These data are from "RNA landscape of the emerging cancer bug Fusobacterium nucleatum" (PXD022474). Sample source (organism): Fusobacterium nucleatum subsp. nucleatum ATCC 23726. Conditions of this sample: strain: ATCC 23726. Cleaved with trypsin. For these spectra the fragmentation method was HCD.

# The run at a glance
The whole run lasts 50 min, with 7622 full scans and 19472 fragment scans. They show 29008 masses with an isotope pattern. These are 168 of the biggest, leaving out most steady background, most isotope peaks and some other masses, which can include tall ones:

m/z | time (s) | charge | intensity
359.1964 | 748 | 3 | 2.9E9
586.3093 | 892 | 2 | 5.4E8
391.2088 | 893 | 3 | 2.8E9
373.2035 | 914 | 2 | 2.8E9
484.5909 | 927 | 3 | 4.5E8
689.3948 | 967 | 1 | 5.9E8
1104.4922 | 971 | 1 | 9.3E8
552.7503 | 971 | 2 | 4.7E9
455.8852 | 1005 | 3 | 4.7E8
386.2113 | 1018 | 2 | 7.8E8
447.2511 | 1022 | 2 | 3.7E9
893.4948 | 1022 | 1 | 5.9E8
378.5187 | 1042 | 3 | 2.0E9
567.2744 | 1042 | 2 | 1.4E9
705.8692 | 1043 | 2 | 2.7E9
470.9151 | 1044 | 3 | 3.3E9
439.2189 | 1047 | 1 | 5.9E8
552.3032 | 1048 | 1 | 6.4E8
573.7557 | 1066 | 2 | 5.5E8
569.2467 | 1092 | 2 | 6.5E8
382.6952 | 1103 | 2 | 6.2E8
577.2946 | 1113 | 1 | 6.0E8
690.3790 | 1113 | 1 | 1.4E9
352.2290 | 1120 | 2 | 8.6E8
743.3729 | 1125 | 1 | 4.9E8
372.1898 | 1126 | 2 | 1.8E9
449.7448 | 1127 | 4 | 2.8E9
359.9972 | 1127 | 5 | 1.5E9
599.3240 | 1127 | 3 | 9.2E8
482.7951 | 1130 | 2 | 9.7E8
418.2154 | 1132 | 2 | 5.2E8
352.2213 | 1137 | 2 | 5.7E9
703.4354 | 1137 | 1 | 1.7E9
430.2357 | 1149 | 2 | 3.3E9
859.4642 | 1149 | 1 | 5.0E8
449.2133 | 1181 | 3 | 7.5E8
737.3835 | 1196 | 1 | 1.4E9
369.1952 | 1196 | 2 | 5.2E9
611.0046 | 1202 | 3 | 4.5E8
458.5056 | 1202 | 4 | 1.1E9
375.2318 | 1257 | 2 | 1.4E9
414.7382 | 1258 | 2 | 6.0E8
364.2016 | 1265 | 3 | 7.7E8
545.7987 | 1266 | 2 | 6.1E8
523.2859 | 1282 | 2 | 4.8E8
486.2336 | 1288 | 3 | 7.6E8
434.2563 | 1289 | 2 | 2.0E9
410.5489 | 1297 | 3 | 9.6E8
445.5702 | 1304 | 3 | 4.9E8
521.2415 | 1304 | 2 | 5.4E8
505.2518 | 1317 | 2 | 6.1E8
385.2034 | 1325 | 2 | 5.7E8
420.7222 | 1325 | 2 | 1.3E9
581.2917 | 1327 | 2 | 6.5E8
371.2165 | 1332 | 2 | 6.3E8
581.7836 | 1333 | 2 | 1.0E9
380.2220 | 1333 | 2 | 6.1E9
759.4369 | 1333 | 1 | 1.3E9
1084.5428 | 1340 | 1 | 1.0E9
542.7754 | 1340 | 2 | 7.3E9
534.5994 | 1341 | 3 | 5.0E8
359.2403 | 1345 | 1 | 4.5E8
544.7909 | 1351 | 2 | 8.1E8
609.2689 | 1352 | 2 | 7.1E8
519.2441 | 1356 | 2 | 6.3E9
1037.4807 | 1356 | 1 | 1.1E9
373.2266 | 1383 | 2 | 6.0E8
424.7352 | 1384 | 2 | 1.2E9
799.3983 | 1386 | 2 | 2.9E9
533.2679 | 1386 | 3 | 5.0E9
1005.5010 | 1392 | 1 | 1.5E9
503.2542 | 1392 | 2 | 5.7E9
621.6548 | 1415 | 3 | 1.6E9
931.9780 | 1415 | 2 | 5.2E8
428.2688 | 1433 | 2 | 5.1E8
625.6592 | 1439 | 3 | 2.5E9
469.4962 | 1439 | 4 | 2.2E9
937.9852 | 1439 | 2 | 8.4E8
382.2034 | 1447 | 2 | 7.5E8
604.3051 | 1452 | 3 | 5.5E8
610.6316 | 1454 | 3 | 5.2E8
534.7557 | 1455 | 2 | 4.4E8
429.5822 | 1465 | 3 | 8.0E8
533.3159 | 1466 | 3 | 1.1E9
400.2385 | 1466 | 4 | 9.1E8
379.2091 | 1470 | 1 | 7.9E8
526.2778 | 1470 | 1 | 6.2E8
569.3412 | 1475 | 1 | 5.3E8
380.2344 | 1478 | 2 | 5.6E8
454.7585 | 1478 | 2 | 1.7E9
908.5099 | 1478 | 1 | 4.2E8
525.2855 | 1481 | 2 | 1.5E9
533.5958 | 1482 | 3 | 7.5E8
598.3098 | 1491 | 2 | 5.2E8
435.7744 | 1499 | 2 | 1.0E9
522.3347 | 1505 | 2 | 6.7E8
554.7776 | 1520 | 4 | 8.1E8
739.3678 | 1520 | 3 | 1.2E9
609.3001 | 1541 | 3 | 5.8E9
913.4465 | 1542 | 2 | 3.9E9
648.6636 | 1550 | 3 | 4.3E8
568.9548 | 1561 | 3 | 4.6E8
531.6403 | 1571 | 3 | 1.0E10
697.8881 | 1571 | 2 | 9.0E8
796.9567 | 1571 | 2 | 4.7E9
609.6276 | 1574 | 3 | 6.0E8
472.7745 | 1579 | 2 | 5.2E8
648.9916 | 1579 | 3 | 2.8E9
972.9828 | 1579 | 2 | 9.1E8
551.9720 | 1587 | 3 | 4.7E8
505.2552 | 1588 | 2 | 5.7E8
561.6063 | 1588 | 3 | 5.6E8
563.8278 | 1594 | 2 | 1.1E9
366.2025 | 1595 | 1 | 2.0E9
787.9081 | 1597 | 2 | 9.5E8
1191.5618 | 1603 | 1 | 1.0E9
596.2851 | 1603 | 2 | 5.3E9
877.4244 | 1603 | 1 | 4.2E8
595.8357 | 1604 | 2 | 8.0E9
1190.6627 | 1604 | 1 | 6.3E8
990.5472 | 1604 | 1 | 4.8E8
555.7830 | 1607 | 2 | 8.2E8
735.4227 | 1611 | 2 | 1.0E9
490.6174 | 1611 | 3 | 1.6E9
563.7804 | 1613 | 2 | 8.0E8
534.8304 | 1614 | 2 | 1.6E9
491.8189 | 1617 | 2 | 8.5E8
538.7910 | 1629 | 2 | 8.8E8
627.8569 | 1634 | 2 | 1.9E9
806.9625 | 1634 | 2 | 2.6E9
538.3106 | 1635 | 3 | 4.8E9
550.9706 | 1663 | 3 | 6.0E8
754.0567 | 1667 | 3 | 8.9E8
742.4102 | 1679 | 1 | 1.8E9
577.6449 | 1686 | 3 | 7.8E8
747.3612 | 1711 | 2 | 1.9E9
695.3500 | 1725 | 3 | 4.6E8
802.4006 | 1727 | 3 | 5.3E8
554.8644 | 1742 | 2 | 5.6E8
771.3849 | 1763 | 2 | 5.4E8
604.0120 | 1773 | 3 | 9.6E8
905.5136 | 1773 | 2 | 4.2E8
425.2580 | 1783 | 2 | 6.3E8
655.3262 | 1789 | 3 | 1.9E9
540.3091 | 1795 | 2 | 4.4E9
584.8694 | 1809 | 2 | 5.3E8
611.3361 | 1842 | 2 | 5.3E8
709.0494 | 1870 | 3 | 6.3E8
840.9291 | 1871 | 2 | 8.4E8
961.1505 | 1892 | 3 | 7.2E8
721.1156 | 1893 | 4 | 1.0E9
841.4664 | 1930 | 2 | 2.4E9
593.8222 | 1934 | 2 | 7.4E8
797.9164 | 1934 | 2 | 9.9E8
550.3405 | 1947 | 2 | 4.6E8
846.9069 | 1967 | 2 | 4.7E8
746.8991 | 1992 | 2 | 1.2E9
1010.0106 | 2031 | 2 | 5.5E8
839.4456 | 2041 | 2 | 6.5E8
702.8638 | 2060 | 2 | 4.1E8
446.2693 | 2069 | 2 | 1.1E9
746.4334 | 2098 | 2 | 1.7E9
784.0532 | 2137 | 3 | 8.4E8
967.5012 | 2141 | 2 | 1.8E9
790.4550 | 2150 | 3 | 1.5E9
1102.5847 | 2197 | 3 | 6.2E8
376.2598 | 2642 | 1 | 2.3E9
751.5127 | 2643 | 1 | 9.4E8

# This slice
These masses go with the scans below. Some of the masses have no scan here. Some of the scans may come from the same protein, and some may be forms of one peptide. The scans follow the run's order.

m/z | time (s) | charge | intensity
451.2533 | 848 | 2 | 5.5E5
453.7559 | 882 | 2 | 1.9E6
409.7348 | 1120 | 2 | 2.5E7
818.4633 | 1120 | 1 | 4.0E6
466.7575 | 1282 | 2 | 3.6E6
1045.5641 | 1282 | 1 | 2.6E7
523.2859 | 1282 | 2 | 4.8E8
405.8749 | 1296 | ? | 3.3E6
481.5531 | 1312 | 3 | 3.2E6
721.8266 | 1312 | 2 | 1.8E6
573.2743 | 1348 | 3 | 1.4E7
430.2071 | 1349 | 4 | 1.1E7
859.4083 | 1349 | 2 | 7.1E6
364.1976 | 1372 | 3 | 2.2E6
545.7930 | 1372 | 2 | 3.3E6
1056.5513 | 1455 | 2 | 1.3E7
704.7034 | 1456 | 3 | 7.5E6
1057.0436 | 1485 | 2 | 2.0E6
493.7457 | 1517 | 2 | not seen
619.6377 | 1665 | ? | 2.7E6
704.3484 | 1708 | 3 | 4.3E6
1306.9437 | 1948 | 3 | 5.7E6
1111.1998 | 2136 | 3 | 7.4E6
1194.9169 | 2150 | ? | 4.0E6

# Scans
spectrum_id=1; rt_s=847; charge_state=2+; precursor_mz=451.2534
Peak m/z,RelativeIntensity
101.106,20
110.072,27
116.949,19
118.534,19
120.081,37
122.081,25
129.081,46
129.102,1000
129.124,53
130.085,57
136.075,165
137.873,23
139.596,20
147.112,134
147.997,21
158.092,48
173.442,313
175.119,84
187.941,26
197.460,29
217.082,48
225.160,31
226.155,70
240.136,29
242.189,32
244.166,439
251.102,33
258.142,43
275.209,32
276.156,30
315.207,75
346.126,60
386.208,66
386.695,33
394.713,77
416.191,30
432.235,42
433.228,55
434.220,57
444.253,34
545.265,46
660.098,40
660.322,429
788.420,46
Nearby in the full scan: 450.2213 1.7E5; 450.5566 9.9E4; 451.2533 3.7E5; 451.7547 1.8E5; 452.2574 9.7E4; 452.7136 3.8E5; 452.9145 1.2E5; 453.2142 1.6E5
Top hit: LKSEEAPK (99%)
Protein: DHHA1 domain protein (HMPREF0397_1870, D5RF85)
Labelled peaks: 147.112 [y1]; 244.166 [y2]; 315.207 [y3]; 444.253 [y4]; 660.322 [y6]; 788.420 [y7]; 394.713 [y7++]; 242.189 [b2]; 129.102 [y1-H2O]; 130.085 [y1-NH3]; 226.155 [y2-H2O]; 225.160 [b2-NH3]; 346.126 [int(SEE)]

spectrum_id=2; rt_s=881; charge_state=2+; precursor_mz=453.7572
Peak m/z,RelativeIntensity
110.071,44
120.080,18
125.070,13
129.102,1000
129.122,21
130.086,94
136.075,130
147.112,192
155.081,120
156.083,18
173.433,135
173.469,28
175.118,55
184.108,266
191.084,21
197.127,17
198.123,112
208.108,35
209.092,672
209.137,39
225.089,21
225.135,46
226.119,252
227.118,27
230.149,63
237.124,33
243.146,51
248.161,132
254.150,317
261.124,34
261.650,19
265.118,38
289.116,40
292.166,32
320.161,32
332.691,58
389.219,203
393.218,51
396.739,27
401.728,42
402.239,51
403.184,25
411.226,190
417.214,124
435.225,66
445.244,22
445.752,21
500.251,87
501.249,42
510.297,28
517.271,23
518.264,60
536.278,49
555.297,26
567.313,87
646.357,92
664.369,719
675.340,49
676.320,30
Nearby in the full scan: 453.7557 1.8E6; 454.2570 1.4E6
Top hit: NKPGVYTK (99%)
Protein: Trypsin (P00761, Sus scrofa), a common contaminant
Labelled peaks: 147.112 [y1]; 248.161 [y2]; 411.226 [y3]; 510.297 [y4]; 567.313 [y5]; 664.369 [y6]; 332.691 [y6++]; 396.739 [y7++]; 243.146 [b2]; 129.102 [y1-H2O]; 130.086 [y1-NH3]; 230.149 [y2-H2O]; 393.218 [y3-H2O]; 646.357 [y6-H2O]; 225.135 [b2-H2O]; 226.119 [b2-NH3]; 445.244 [p-NH3++]; 254.150 [int(PGV)]; 320.161 [int(GVY)]; 417.214 [int(PGVY)]; 518.264 [int(PGVYT)]; 136.075 [Y immonium]

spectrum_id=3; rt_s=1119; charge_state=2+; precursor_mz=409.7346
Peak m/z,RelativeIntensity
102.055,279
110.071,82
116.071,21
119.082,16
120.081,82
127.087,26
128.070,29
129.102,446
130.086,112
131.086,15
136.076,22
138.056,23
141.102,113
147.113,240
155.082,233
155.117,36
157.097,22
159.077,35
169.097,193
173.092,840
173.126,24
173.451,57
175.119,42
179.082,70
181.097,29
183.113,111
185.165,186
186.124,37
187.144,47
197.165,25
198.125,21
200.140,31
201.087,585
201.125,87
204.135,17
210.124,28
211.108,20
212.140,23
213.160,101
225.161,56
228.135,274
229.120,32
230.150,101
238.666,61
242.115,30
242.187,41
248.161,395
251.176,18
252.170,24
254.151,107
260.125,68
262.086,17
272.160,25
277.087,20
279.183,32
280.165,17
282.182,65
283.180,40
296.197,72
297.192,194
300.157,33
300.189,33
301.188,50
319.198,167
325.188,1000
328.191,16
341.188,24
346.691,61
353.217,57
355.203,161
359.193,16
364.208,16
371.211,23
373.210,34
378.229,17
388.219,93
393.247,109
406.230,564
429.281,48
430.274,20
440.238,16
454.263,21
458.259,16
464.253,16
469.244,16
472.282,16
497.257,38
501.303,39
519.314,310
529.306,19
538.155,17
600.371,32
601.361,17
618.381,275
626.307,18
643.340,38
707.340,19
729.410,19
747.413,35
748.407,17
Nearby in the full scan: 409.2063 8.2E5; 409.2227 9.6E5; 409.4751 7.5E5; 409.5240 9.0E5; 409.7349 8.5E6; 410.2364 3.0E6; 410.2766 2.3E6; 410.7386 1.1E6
Top hit: AEVISATK (99%)
Protein: Ion-translocating oxidoreductase complex subunit B (rnfB, D5RF75)
Labelled peaks: 147.113 [y1]; 248.161 [y2]; 319.198 [y3]; 406.230 [y4]; 519.314 [y5]; 618.381 [y6]; 201.087 [b2]; 300.157 [b3]; 129.102 [y1-H2O]; 130.086 [y1-NH3]; 230.150 [y2-H2O]; 301.188 [y3-H2O]; 388.219 [y4-H2O]; 501.303 [y5-H2O]; 600.371 [y6-H2O]; 601.361 [y6-NH3]; 729.410 [y7-H2O]; 173.092 [a2]; 272.160 [a3]; 159.077 [int(SA)]; 183.113 [int(IS-H2O)]; 185.165 [int(VI-CO)]; 201.125 [int(IS)]; 211.108 [int(EV-H2O)]; 213.160 [int(VI)]; 229.120 [int(EV)]; 242.115 [int(SAT-H2O)]; 260.125 [int(SAT)]; 373.210 [int(ISAT)]; 102.055 [E immonium]

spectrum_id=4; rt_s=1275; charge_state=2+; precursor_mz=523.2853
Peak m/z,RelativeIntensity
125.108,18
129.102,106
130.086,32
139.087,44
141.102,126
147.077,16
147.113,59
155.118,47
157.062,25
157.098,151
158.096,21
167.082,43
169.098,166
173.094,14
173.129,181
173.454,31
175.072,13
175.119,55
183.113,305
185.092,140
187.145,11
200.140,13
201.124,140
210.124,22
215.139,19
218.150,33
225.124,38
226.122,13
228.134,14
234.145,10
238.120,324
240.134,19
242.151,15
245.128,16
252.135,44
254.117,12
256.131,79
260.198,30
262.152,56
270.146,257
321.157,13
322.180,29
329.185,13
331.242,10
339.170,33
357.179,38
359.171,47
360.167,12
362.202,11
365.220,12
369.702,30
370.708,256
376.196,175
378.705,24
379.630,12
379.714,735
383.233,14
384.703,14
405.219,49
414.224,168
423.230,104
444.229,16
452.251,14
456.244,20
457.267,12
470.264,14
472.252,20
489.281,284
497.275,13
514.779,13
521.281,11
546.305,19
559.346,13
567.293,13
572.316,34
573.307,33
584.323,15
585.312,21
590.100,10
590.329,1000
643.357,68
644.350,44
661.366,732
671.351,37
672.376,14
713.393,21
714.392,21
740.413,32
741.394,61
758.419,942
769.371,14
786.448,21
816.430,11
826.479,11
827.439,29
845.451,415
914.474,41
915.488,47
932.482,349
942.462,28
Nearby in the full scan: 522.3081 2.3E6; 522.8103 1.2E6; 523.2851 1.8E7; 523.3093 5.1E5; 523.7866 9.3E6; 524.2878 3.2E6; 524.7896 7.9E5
Top hit: LSSPATLNSR (99%)
Protein: Trypsin (P00761, Sus scrofa), a common contaminant
Labelled peaks: 175.119 [y1]; 262.152 [y2]; 376.196 [y3]; 489.281 [y4]; 590.329 [y5]; 661.366 [y6]; 758.419 [y7]; 379.714 [y7++]; 845.451 [y8]; 423.230 [y8++]; 932.482 [y9]; 201.124 [b2]; 456.244 [b5]; 245.128 [y2-NH3]; 359.171 [y3-NH3]; 472.252 [y4-NH3]; 572.316 [y5-H2O]; 573.307 [y5-NH3]; 643.357 [y6-H2O]; 322.180 [y6-H2O++]; 740.413 [y7-H2O]; 741.394 [y7-NH3]; 370.708 [y7-H2O++]; 827.439 [y8-H2O]; 414.224 [y8-H2O++]; 914.474 [y9-H2O]; 183.113 [b2-H2O]; 270.146 [b3-H2O]; 173.129 [a2]; 514.779 [p-NH3++]; 141.102 [int(PA-CO)]; 147.077 [int(SS-CO)]; 157.062 [int(SS-H2O)]; 157.098 [int(SP-CO)]; 167.082 [int(SP-H2O)]; 169.098 [int(PA)]; 173.094 [int(AT)]; 175.072 [int(SS)]; 185.092 [int(SP)]; 187.145 [int(TL-CO)]; 200.140 [int(LN-CO)]; 215.139 [int(TL)]; 228.134 [int(LN)]; 238.120 [int(SPA-H2O)]; 256.131 [int(SPA)]; 329.185 [int(TLN)]; 357.179 [int(SPAT)]; 383.233 [int(PATL)]; 497.275 [int(PATLN)]

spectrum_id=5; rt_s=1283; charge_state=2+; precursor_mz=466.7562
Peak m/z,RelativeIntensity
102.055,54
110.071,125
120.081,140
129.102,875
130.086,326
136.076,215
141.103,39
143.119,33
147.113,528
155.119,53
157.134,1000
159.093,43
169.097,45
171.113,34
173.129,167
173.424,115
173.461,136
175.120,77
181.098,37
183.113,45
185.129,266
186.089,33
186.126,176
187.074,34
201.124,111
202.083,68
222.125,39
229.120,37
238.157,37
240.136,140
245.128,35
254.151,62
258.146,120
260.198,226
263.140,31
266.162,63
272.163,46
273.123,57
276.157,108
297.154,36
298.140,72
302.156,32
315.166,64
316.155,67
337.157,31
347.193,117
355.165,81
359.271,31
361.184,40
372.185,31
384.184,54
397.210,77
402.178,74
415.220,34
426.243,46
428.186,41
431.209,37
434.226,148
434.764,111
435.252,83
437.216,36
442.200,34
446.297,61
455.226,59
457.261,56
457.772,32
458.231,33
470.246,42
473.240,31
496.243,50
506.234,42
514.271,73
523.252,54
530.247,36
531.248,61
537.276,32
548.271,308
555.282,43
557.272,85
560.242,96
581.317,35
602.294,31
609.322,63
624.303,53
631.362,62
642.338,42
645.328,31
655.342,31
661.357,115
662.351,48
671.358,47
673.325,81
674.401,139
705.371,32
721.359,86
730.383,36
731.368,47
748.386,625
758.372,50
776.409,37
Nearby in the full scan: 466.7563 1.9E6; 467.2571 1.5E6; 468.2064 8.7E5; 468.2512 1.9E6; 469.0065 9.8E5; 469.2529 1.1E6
Top hit: ALSINSAEK (99%)
Protein: DHHA1 domain protein (HMPREF0397_1870, D5RF85)
Labelled peaks: 147.113 [y1]; 276.157 [y2]; 347.193 [y3]; 434.226 [y4]; 548.271 [y5]; 661.357 [y6]; 748.386 [y7]; 185.129 [b2]; 272.163 [b3]; 129.102 [y1-H2O]; 130.086 [y1-NH3]; 258.146 [y2-H2O]; 531.248 [y5-NH3]; 730.383 [y7-H2O]; 731.368 [y7-NH3]; 254.151 [b3-H2O]; 157.134 [a2]; 315.166 [int(SIN)]; 102.055 [E immonium]

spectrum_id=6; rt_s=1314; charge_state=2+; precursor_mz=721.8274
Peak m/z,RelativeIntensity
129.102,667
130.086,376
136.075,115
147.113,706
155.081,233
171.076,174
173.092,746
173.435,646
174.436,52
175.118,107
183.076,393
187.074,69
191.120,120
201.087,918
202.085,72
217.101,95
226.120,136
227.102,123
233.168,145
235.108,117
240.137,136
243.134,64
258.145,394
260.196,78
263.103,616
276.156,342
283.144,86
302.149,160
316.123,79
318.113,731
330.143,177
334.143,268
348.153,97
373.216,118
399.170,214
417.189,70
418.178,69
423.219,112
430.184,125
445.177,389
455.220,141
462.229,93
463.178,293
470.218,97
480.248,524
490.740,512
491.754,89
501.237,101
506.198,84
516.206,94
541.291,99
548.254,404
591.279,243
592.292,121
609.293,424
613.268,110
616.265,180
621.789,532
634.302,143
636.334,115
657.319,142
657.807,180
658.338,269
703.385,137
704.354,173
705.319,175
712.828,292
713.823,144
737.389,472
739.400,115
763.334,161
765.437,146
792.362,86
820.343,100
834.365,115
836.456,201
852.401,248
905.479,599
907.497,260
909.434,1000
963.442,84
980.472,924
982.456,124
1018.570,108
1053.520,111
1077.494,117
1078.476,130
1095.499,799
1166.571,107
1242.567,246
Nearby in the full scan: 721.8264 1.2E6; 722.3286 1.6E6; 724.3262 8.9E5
Top hit: EAFDAGDKEGFEK (99%)
Protein: Ion-translocating oxidoreductase complex subunit B (rnfB, D5RF75)
Labelled peaks: 147.113 [y1]; 276.156 [y2]; 423.219 [y3]; 480.248 [y4]; 609.293 [y5]; 737.389 [y6]; 852.401 [y7]; 909.434 [y8]; 455.220 [y8++]; 980.472 [y9]; 490.740 [y9++]; 1095.499 [y10]; 548.254 [y10++]; 1242.567 [y11]; 621.789 [y11++]; 201.087 [b2]; 348.153 [b3]; 463.178 [b4]; 834.365 [b8]; 129.102 [y1-H2O]; 130.086 [y1-NH3]; 258.145 [y2-H2O]; 462.229 [y4-H2O]; 591.279 [y5-H2O]; 963.442 [y9-NH3]; 1077.494 [y10-H2O]; 1078.476 [y10-NH3]; 613.268 [y11-NH3++]; 183.076 [b2-H2O]; 330.143 [b3-H2O]; 445.177 [b4-H2O]; 516.206 [b5-H2O]; 173.092 [a2]; 712.828 [p-H2O++]; 187.074 [int(DA)]; 235.108 [int(FD-CO)]; 263.103 [int(FD)]; 334.143 [int(AFD)]

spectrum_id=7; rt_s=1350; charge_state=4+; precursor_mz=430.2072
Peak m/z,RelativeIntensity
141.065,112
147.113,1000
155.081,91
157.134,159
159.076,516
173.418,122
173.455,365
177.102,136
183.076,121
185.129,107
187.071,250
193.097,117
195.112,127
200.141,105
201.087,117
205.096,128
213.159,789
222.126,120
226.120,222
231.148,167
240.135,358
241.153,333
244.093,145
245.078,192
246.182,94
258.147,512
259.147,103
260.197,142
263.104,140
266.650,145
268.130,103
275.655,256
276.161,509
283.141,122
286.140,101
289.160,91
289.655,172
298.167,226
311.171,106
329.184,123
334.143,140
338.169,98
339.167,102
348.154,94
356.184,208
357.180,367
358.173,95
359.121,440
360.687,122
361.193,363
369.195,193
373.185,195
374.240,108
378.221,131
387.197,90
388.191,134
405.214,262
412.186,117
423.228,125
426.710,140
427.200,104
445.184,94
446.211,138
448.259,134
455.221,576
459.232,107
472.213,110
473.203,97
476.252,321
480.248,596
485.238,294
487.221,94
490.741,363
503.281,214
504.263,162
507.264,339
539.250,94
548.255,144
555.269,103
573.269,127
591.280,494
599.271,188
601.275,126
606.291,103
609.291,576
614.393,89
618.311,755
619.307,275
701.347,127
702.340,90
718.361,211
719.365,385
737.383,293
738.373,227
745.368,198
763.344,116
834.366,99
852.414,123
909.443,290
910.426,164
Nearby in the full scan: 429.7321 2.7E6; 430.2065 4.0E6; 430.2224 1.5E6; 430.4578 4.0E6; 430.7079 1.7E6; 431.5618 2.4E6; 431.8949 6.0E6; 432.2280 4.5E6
Against scan 6, the neutral mass is about 275.16 Da heavier. Shared peaks include scan 6's y4, y5, y6, y7, y8, y8++, y9++ and y10++. Shifted by that mass: scan 6's b2 to 476.252 (b4 here).
Top hit: FKEAFDAGDKEGFEK (99%)
Protein: Ion-translocating oxidoreductase complex subunit B (rnfB, D5RF75)
Labelled peaks: 147.113 [y1]; 276.161 [y2]; 423.228 [y3]; 480.248 [y4]; 609.291 [y5]; 737.383 [y6]; 369.195 [y6++]; 852.414 [y7]; 426.710 [y7++]; 909.443 [y8]; 455.221 [y8++]; 490.741 [y9++]; 548.255 [y10++]; 405.214 [b3]; 476.252 [b4]; 555.269 [b10++]; 258.147 [y2-H2O]; 591.280 [y5-H2O]; 719.365 [y6-H2O]; 360.687 [y6-NH3++]; 446.211 [y8-H2O++]; 539.250 [y10-H2O++]; 259.147 [b2-NH3]; 388.191 [b3-NH3]; 459.232 [b4-NH3]; 606.291 [b5-NH3]; 448.259 [a4]; 244.093 [int(DAG)]; 311.171 [int(KEA-H2O)]; 329.184 [int(KEA)]; 334.143 [int(AFD)]; 359.121 [int(DAGD)]

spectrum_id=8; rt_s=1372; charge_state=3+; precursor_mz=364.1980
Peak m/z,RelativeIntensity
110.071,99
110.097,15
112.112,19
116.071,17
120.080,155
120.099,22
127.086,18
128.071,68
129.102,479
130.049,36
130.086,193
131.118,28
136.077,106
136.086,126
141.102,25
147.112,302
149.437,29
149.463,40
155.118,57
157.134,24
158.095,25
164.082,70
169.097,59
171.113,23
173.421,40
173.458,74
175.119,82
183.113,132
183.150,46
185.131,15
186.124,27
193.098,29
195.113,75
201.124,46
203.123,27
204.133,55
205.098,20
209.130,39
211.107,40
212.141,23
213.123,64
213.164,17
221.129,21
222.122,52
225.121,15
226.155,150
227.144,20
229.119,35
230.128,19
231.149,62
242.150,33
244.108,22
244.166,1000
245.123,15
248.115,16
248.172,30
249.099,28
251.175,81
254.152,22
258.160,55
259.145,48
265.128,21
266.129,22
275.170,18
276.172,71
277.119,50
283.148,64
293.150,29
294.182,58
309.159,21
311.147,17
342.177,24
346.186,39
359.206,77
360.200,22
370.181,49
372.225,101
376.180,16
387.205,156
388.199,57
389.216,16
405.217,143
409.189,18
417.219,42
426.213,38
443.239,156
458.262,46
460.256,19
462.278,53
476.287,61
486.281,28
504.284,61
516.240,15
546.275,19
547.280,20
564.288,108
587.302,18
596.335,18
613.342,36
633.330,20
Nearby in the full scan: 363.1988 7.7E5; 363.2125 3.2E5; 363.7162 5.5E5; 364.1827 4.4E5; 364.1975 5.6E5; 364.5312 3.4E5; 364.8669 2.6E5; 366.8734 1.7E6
Top hit: KFEVEVDPK (99%)
Protein: Ion-translocating oxidoreductase complex subunit B (rnfB, D5RF75)
Labelled peaks: 147.112 [y1]; 244.166 [y2]; 458.262 [y4]; 587.302 [y5]; 276.172 [b2]; 405.217 [b3]; 504.284 [b4]; 633.330 [b5]; 129.102 [y1-H2O]; 130.086 [y1-NH3]; 226.155 [y2-H2O]; 258.160 [b2-H2O]; 259.145 [b2-NH3]; 387.205 [b3-H2O]; 486.281 [b4-H2O]; 248.172 [a2]; 476.287 [a4]; 120.080 [F immonium]

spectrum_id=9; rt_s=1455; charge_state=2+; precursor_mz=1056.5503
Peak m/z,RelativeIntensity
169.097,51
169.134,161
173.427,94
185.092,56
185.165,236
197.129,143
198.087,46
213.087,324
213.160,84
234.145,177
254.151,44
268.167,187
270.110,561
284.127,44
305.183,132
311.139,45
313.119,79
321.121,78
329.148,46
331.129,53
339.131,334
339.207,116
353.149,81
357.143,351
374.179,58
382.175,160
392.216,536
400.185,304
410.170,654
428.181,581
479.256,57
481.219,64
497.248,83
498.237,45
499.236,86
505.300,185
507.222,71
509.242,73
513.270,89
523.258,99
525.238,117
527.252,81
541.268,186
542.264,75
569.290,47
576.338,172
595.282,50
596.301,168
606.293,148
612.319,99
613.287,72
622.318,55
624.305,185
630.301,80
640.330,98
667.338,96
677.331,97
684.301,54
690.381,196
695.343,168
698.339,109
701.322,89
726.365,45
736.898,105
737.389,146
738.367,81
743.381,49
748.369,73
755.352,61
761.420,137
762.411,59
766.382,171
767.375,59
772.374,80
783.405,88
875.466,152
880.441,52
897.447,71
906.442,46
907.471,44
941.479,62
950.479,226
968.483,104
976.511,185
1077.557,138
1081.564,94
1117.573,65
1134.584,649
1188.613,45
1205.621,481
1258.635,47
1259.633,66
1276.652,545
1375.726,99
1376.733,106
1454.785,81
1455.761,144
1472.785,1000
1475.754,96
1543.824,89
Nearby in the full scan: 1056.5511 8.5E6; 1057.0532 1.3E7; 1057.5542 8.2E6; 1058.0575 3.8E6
Top hit: IVPDGSAPVAAGTTNANAISASK (99%)
Protein: Ion-translocating oxidoreductase complex subunit B (rnfB, D5RF75)
Labelled peaks: 234.145 [y2]; 305.183 [y3]; 392.216 [y4]; 505.300 [y5]; 576.338 [y6]; 690.381 [y7]; 761.420 [y8]; 875.466 [y9]; 976.511 [y10]; 1077.557 [y11]; 1134.584 [y12]; 1205.621 [y13]; 1276.652 [y14]; 1375.726 [y15]; 1472.785 [y16]; 736.898 [y16++]; 1543.824 [y17]; 950.479 [y21++]; 213.160 [b2]; 569.290 [b6]; 640.330 [b7]; 737.389 [b8]; 1258.635 [y14-H2O]; 1259.633 [y14-NH3]; 1454.785 [y16-H2O]; 1455.761 [y16-NH3]; 941.479 [y21-H2O++]; 622.318 [b7-H2O]; 185.165 [a2]; 169.097 [int(AP)]; 169.134 [int(VP-CO)]; 185.092 [int(PD-CO)]; 197.129 [int(VP)]; 213.087 [int(PD)]; 268.167 [int(APV)]; 270.110 [int(PDG)]; 331.129 [int(DGSA)]; 339.207 [int(APVA)]; 357.143 [int(PDGS)]; 428.181 [int(PDGSA)]; 1376.733 [y15 M+1]

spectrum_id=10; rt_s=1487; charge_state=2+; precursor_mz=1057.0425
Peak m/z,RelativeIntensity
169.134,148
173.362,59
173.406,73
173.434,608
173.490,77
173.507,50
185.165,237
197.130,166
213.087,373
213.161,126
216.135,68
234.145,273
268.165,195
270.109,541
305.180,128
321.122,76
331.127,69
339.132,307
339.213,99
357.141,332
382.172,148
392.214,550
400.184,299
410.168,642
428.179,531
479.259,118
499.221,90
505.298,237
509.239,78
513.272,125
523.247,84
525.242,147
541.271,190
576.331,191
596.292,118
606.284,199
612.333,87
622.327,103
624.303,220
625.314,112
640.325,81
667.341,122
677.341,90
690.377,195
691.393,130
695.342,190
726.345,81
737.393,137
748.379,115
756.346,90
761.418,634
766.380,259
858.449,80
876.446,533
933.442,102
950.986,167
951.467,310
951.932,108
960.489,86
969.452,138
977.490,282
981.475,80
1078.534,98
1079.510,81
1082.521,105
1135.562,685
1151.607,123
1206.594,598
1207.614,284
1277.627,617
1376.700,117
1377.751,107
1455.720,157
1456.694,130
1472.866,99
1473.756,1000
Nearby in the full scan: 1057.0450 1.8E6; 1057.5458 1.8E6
Relative to scan 9, the neutral mass is about 0.98 Da heavier. The peaks in common include that scan's b8, y2, y3, y4, y5, y6, y7 and y8. Shifted by that mass: that scan's y9 to 876.446, y10 to 977.490, y11 to 1078.534, y12 to 1135.562, y13 to 1206.594.
Top hit: IVPDGSAPVAAGTTN[+0.9840]ANAISASK (99%)
Protein: Ion-translocating oxidoreductase complex subunit B (rnfB, D5RF75)
Labelled peaks: 234.145 [y2]; 305.180 [y3]; 392.214 [y4]; 505.298 [y5]; 576.331 [y6]; 690.377 [y7]; 761.418 [y8]; 876.446 [y9]; 977.490 [y10]; 1078.534 [y11]; 1135.562 [y12]; 1206.594 [y13]; 1277.627 [y14]; 1376.700 [y15]; 1473.756 [y16]; 213.161 [b2]; 640.325 [b7]; 737.393 [b8]; 216.135 [y2-H2O]; 1455.720 [y16-H2O]; 622.327 [b7-H2O]; 185.165 [a2]; 612.333 [a7]; 169.134 [int(VP-CO)]; 197.130 [int(VP)]; 213.087 [int(PD)]; 268.165 [int(APV)]; 270.109 [int(PDG)]; 331.127 [int(DGSA)]; 357.141 [int(PDGS)]; 428.179 [int(PDGSA)]

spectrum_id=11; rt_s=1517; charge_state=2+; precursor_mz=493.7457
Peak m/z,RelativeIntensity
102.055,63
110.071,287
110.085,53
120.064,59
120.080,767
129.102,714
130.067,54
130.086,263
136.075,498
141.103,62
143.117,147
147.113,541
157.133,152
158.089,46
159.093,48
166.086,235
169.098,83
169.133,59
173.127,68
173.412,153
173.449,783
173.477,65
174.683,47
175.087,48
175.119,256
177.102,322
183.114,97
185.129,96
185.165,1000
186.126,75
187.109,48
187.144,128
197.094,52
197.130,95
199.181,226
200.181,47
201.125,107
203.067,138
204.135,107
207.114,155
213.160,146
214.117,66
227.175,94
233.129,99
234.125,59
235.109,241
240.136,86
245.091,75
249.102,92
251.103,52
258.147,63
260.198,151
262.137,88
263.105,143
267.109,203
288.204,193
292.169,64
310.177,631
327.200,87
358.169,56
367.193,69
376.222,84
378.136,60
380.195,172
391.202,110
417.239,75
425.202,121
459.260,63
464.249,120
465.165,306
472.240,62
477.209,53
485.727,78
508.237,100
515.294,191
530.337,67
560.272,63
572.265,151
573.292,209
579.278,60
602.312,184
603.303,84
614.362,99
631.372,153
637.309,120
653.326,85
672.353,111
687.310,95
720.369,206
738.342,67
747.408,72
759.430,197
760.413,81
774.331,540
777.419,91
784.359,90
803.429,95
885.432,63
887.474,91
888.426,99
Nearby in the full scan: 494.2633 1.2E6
Top hit: VISDFDYK (99%)
Protein: DHHA1 domain protein (HMPREF0397_1870, D5RF85)
Labelled peaks: 147.113 [y1]; 310.177 [y2]; 425.202 [y3]; 572.265 [y4]; 774.331 [y6]; 213.160 [b2]; 129.102 [y1-H2O]; 130.086 [y1-NH3]; 292.169 [y2-H2O]; 185.165 [a2]; 465.165 [int(SDFD)]; 120.080 [F immonium]; 136.075 [Y immonium]

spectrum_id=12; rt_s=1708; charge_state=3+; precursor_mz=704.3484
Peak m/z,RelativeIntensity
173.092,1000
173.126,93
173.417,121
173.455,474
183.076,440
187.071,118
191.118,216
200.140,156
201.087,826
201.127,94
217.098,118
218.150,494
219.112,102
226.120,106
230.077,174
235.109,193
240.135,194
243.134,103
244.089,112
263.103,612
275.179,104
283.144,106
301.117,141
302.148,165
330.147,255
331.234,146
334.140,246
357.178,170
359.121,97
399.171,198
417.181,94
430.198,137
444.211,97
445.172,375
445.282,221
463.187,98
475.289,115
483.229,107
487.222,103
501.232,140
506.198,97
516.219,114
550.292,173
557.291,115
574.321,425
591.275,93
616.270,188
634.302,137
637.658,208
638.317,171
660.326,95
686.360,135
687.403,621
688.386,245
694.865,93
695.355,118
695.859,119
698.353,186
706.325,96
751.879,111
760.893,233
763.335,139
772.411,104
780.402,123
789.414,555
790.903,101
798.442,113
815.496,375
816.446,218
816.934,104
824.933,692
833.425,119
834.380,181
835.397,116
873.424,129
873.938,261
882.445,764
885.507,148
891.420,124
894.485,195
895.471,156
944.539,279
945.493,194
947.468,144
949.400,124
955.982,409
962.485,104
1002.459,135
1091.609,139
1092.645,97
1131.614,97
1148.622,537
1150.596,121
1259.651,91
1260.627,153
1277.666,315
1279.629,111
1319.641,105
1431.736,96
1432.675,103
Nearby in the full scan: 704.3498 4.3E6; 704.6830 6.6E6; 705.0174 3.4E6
Compared with scan 6, the neutral mass is about 668.38 Da heavier. Recurring here: scan 6's b2 and b4. Shifted by that mass: that scan's y1 to 815.496 (y7 here), y2 to 944.539 (y8 here), y3 to 1091.609 (y9 here), y4 to 1148.622 (y10 here), y5 to 1277.666 (y11 here).
Top hit: EAFDAGDKEGFEKLENLAK (99%)
Protein: Ion-translocating oxidoreductase complex subunit B (rnfB, D5RF75)
Labelled peaks: 218.150 [y2]; 331.234 [y3]; 445.282 [y4]; 574.321 [y5]; 687.403 [y6]; 815.496 [y7]; 944.539 [y8]; 1091.609 [y9]; 1148.622 [y10]; 1277.666 [y11]; 760.893 [y13++]; 789.414 [y14++]; 824.933 [y15++]; 882.445 [y16++]; 955.982 [y17++]; 637.658 [y17+++]; 201.087 [b2]; 463.187 [b4]; 200.140 [y2-H2O]; 201.127 [y2-NH3]; 557.291 [y5-NH3]; 1131.614 [y10-NH3]; 1259.651 [y11-H2O]; 694.865 [y12-NH3++]; 780.402 [y14-H2O++]; 873.938 [y16-NH3++]; 947.468 [y17-NH3++]; 183.076 [b2-H2O]; 330.147 [b3-H2O]; 445.172 [b4-H2O]; 173.092 [a2]; 698.353 [p-H2O+++]; 187.071 [int(DA)]; 191.118 [int(AF-CO)]; 219.112 [int(AF)]; 235.109 [int(FD-CO)]; 243.134 [int(LE)]; 263.103 [int(FD)]; 334.140 [int(AFD)]; 357.178 [int(LEN)]; 359.121 [int(DAGD)]

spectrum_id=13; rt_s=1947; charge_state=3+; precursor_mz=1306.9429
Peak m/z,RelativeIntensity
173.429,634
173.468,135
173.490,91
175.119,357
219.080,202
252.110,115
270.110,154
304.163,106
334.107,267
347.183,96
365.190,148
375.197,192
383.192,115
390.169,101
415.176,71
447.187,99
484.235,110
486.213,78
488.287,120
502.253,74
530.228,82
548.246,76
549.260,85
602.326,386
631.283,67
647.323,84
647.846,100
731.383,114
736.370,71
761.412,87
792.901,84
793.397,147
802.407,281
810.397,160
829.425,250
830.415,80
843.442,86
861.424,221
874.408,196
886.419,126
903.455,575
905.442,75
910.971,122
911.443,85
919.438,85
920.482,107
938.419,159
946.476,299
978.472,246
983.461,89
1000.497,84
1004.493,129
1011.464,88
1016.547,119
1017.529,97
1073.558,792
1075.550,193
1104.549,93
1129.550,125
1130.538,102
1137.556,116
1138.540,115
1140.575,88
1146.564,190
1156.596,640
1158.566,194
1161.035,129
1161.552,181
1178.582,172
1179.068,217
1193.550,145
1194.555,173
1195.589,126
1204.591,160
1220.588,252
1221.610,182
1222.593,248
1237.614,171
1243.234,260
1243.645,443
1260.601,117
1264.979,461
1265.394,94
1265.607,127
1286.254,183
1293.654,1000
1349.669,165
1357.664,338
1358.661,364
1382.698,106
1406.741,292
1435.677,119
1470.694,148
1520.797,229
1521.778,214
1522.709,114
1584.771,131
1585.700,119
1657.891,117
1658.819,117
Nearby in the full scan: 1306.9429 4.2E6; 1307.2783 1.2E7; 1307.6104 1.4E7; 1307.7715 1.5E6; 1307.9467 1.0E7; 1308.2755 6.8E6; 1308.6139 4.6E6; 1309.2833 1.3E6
Top hit: no peptide assigned

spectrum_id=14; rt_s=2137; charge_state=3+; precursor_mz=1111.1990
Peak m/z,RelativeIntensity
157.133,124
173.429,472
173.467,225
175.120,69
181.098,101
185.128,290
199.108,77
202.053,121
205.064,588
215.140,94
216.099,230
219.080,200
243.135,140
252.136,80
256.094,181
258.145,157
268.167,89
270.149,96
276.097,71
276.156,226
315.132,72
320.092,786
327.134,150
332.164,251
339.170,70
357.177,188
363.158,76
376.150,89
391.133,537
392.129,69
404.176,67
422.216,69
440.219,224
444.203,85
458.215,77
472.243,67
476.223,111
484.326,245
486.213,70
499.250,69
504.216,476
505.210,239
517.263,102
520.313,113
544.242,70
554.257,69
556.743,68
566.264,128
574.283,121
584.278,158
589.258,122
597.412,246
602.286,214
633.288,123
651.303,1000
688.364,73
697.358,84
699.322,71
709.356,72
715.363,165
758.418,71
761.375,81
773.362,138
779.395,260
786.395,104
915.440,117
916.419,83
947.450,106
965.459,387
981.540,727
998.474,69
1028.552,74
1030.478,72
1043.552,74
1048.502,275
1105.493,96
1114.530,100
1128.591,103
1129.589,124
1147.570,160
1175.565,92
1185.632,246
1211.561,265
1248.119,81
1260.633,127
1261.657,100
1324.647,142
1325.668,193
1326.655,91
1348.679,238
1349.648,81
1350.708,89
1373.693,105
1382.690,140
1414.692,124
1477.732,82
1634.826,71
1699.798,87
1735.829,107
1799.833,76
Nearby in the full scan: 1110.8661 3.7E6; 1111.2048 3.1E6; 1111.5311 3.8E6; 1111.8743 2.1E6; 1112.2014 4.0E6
Top hit: no reliable match

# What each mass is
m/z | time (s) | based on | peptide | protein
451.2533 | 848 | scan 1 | LKSEEAPK | DHHA1 domain protein (D5RF85)
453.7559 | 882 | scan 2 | NKPGVYTK | Trypsin (P00761) of Sus scrofa, a contaminant
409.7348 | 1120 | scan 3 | AEVISATK | rnfB
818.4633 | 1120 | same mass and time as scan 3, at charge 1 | AEVISATK | rnfB
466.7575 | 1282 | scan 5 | ALSINSAEK | DHHA1 domain protein (D5RF85)
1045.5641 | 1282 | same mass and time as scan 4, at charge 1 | LSSPATLNSR | Trypsin (P00761) of Sus scrofa, a contaminant
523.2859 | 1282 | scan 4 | LSSPATLNSR | Trypsin (P00761) of Sus scrofa, a contaminant
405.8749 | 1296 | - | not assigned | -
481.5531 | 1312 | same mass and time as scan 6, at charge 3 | EAFDAGDKEGFEK | rnfB
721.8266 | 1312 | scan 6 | EAFDAGDKEGFEK | rnfB
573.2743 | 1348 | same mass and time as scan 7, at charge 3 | FKEAFDAGDKEGFEK | rnfB
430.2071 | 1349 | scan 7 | FKEAFDAGDKEGFEK | rnfB
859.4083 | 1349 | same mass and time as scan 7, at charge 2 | FKEAFDAGDKEGFEK | rnfB
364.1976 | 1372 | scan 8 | KFEVEVDPK | rnfB
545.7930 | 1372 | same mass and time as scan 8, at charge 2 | KFEVEVDPK | rnfB
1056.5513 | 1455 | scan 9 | IVPDGSAPVAAGTTNANAISASK | rnfB
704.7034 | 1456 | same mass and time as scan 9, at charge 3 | IVPDGSAPVAAGTTNANAISASK | rnfB
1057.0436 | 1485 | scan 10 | IVPDGSAPVAAGTTN[+0.9840]ANAISASK | rnfB
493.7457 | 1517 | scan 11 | VISDFDYK | DHHA1 domain protein (D5RF85)
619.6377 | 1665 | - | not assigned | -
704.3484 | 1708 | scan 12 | EAFDAGDKEGFEKLENLAK | rnfB
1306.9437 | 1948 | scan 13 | not assigned | -
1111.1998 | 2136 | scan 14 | not assigned | -
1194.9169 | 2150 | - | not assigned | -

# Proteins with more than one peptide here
- Scans 1, 5 and 11: 3 peptides of DHHA1 domain protein (HMPREF0397_1870, D5RF85). These scans cover residues 10-17, 192-200 and 249-256 of its 358 residues.
- Scans 2 and 4: 2 peptides of Trypsin (P00761, Sus scrofa), a common contaminant. These scans cover residues 98-107 and 209-216 of its 231 residues.
- Scans 3, 6, 7, 8, 9, 10 and 12: 6 peptides of Ion-translocating oxidoreductase complex subunit B (rnfB, D5RF75). These scans cover residues 28-36, 137-157, 176-198 and 266-273 of its 385 residues.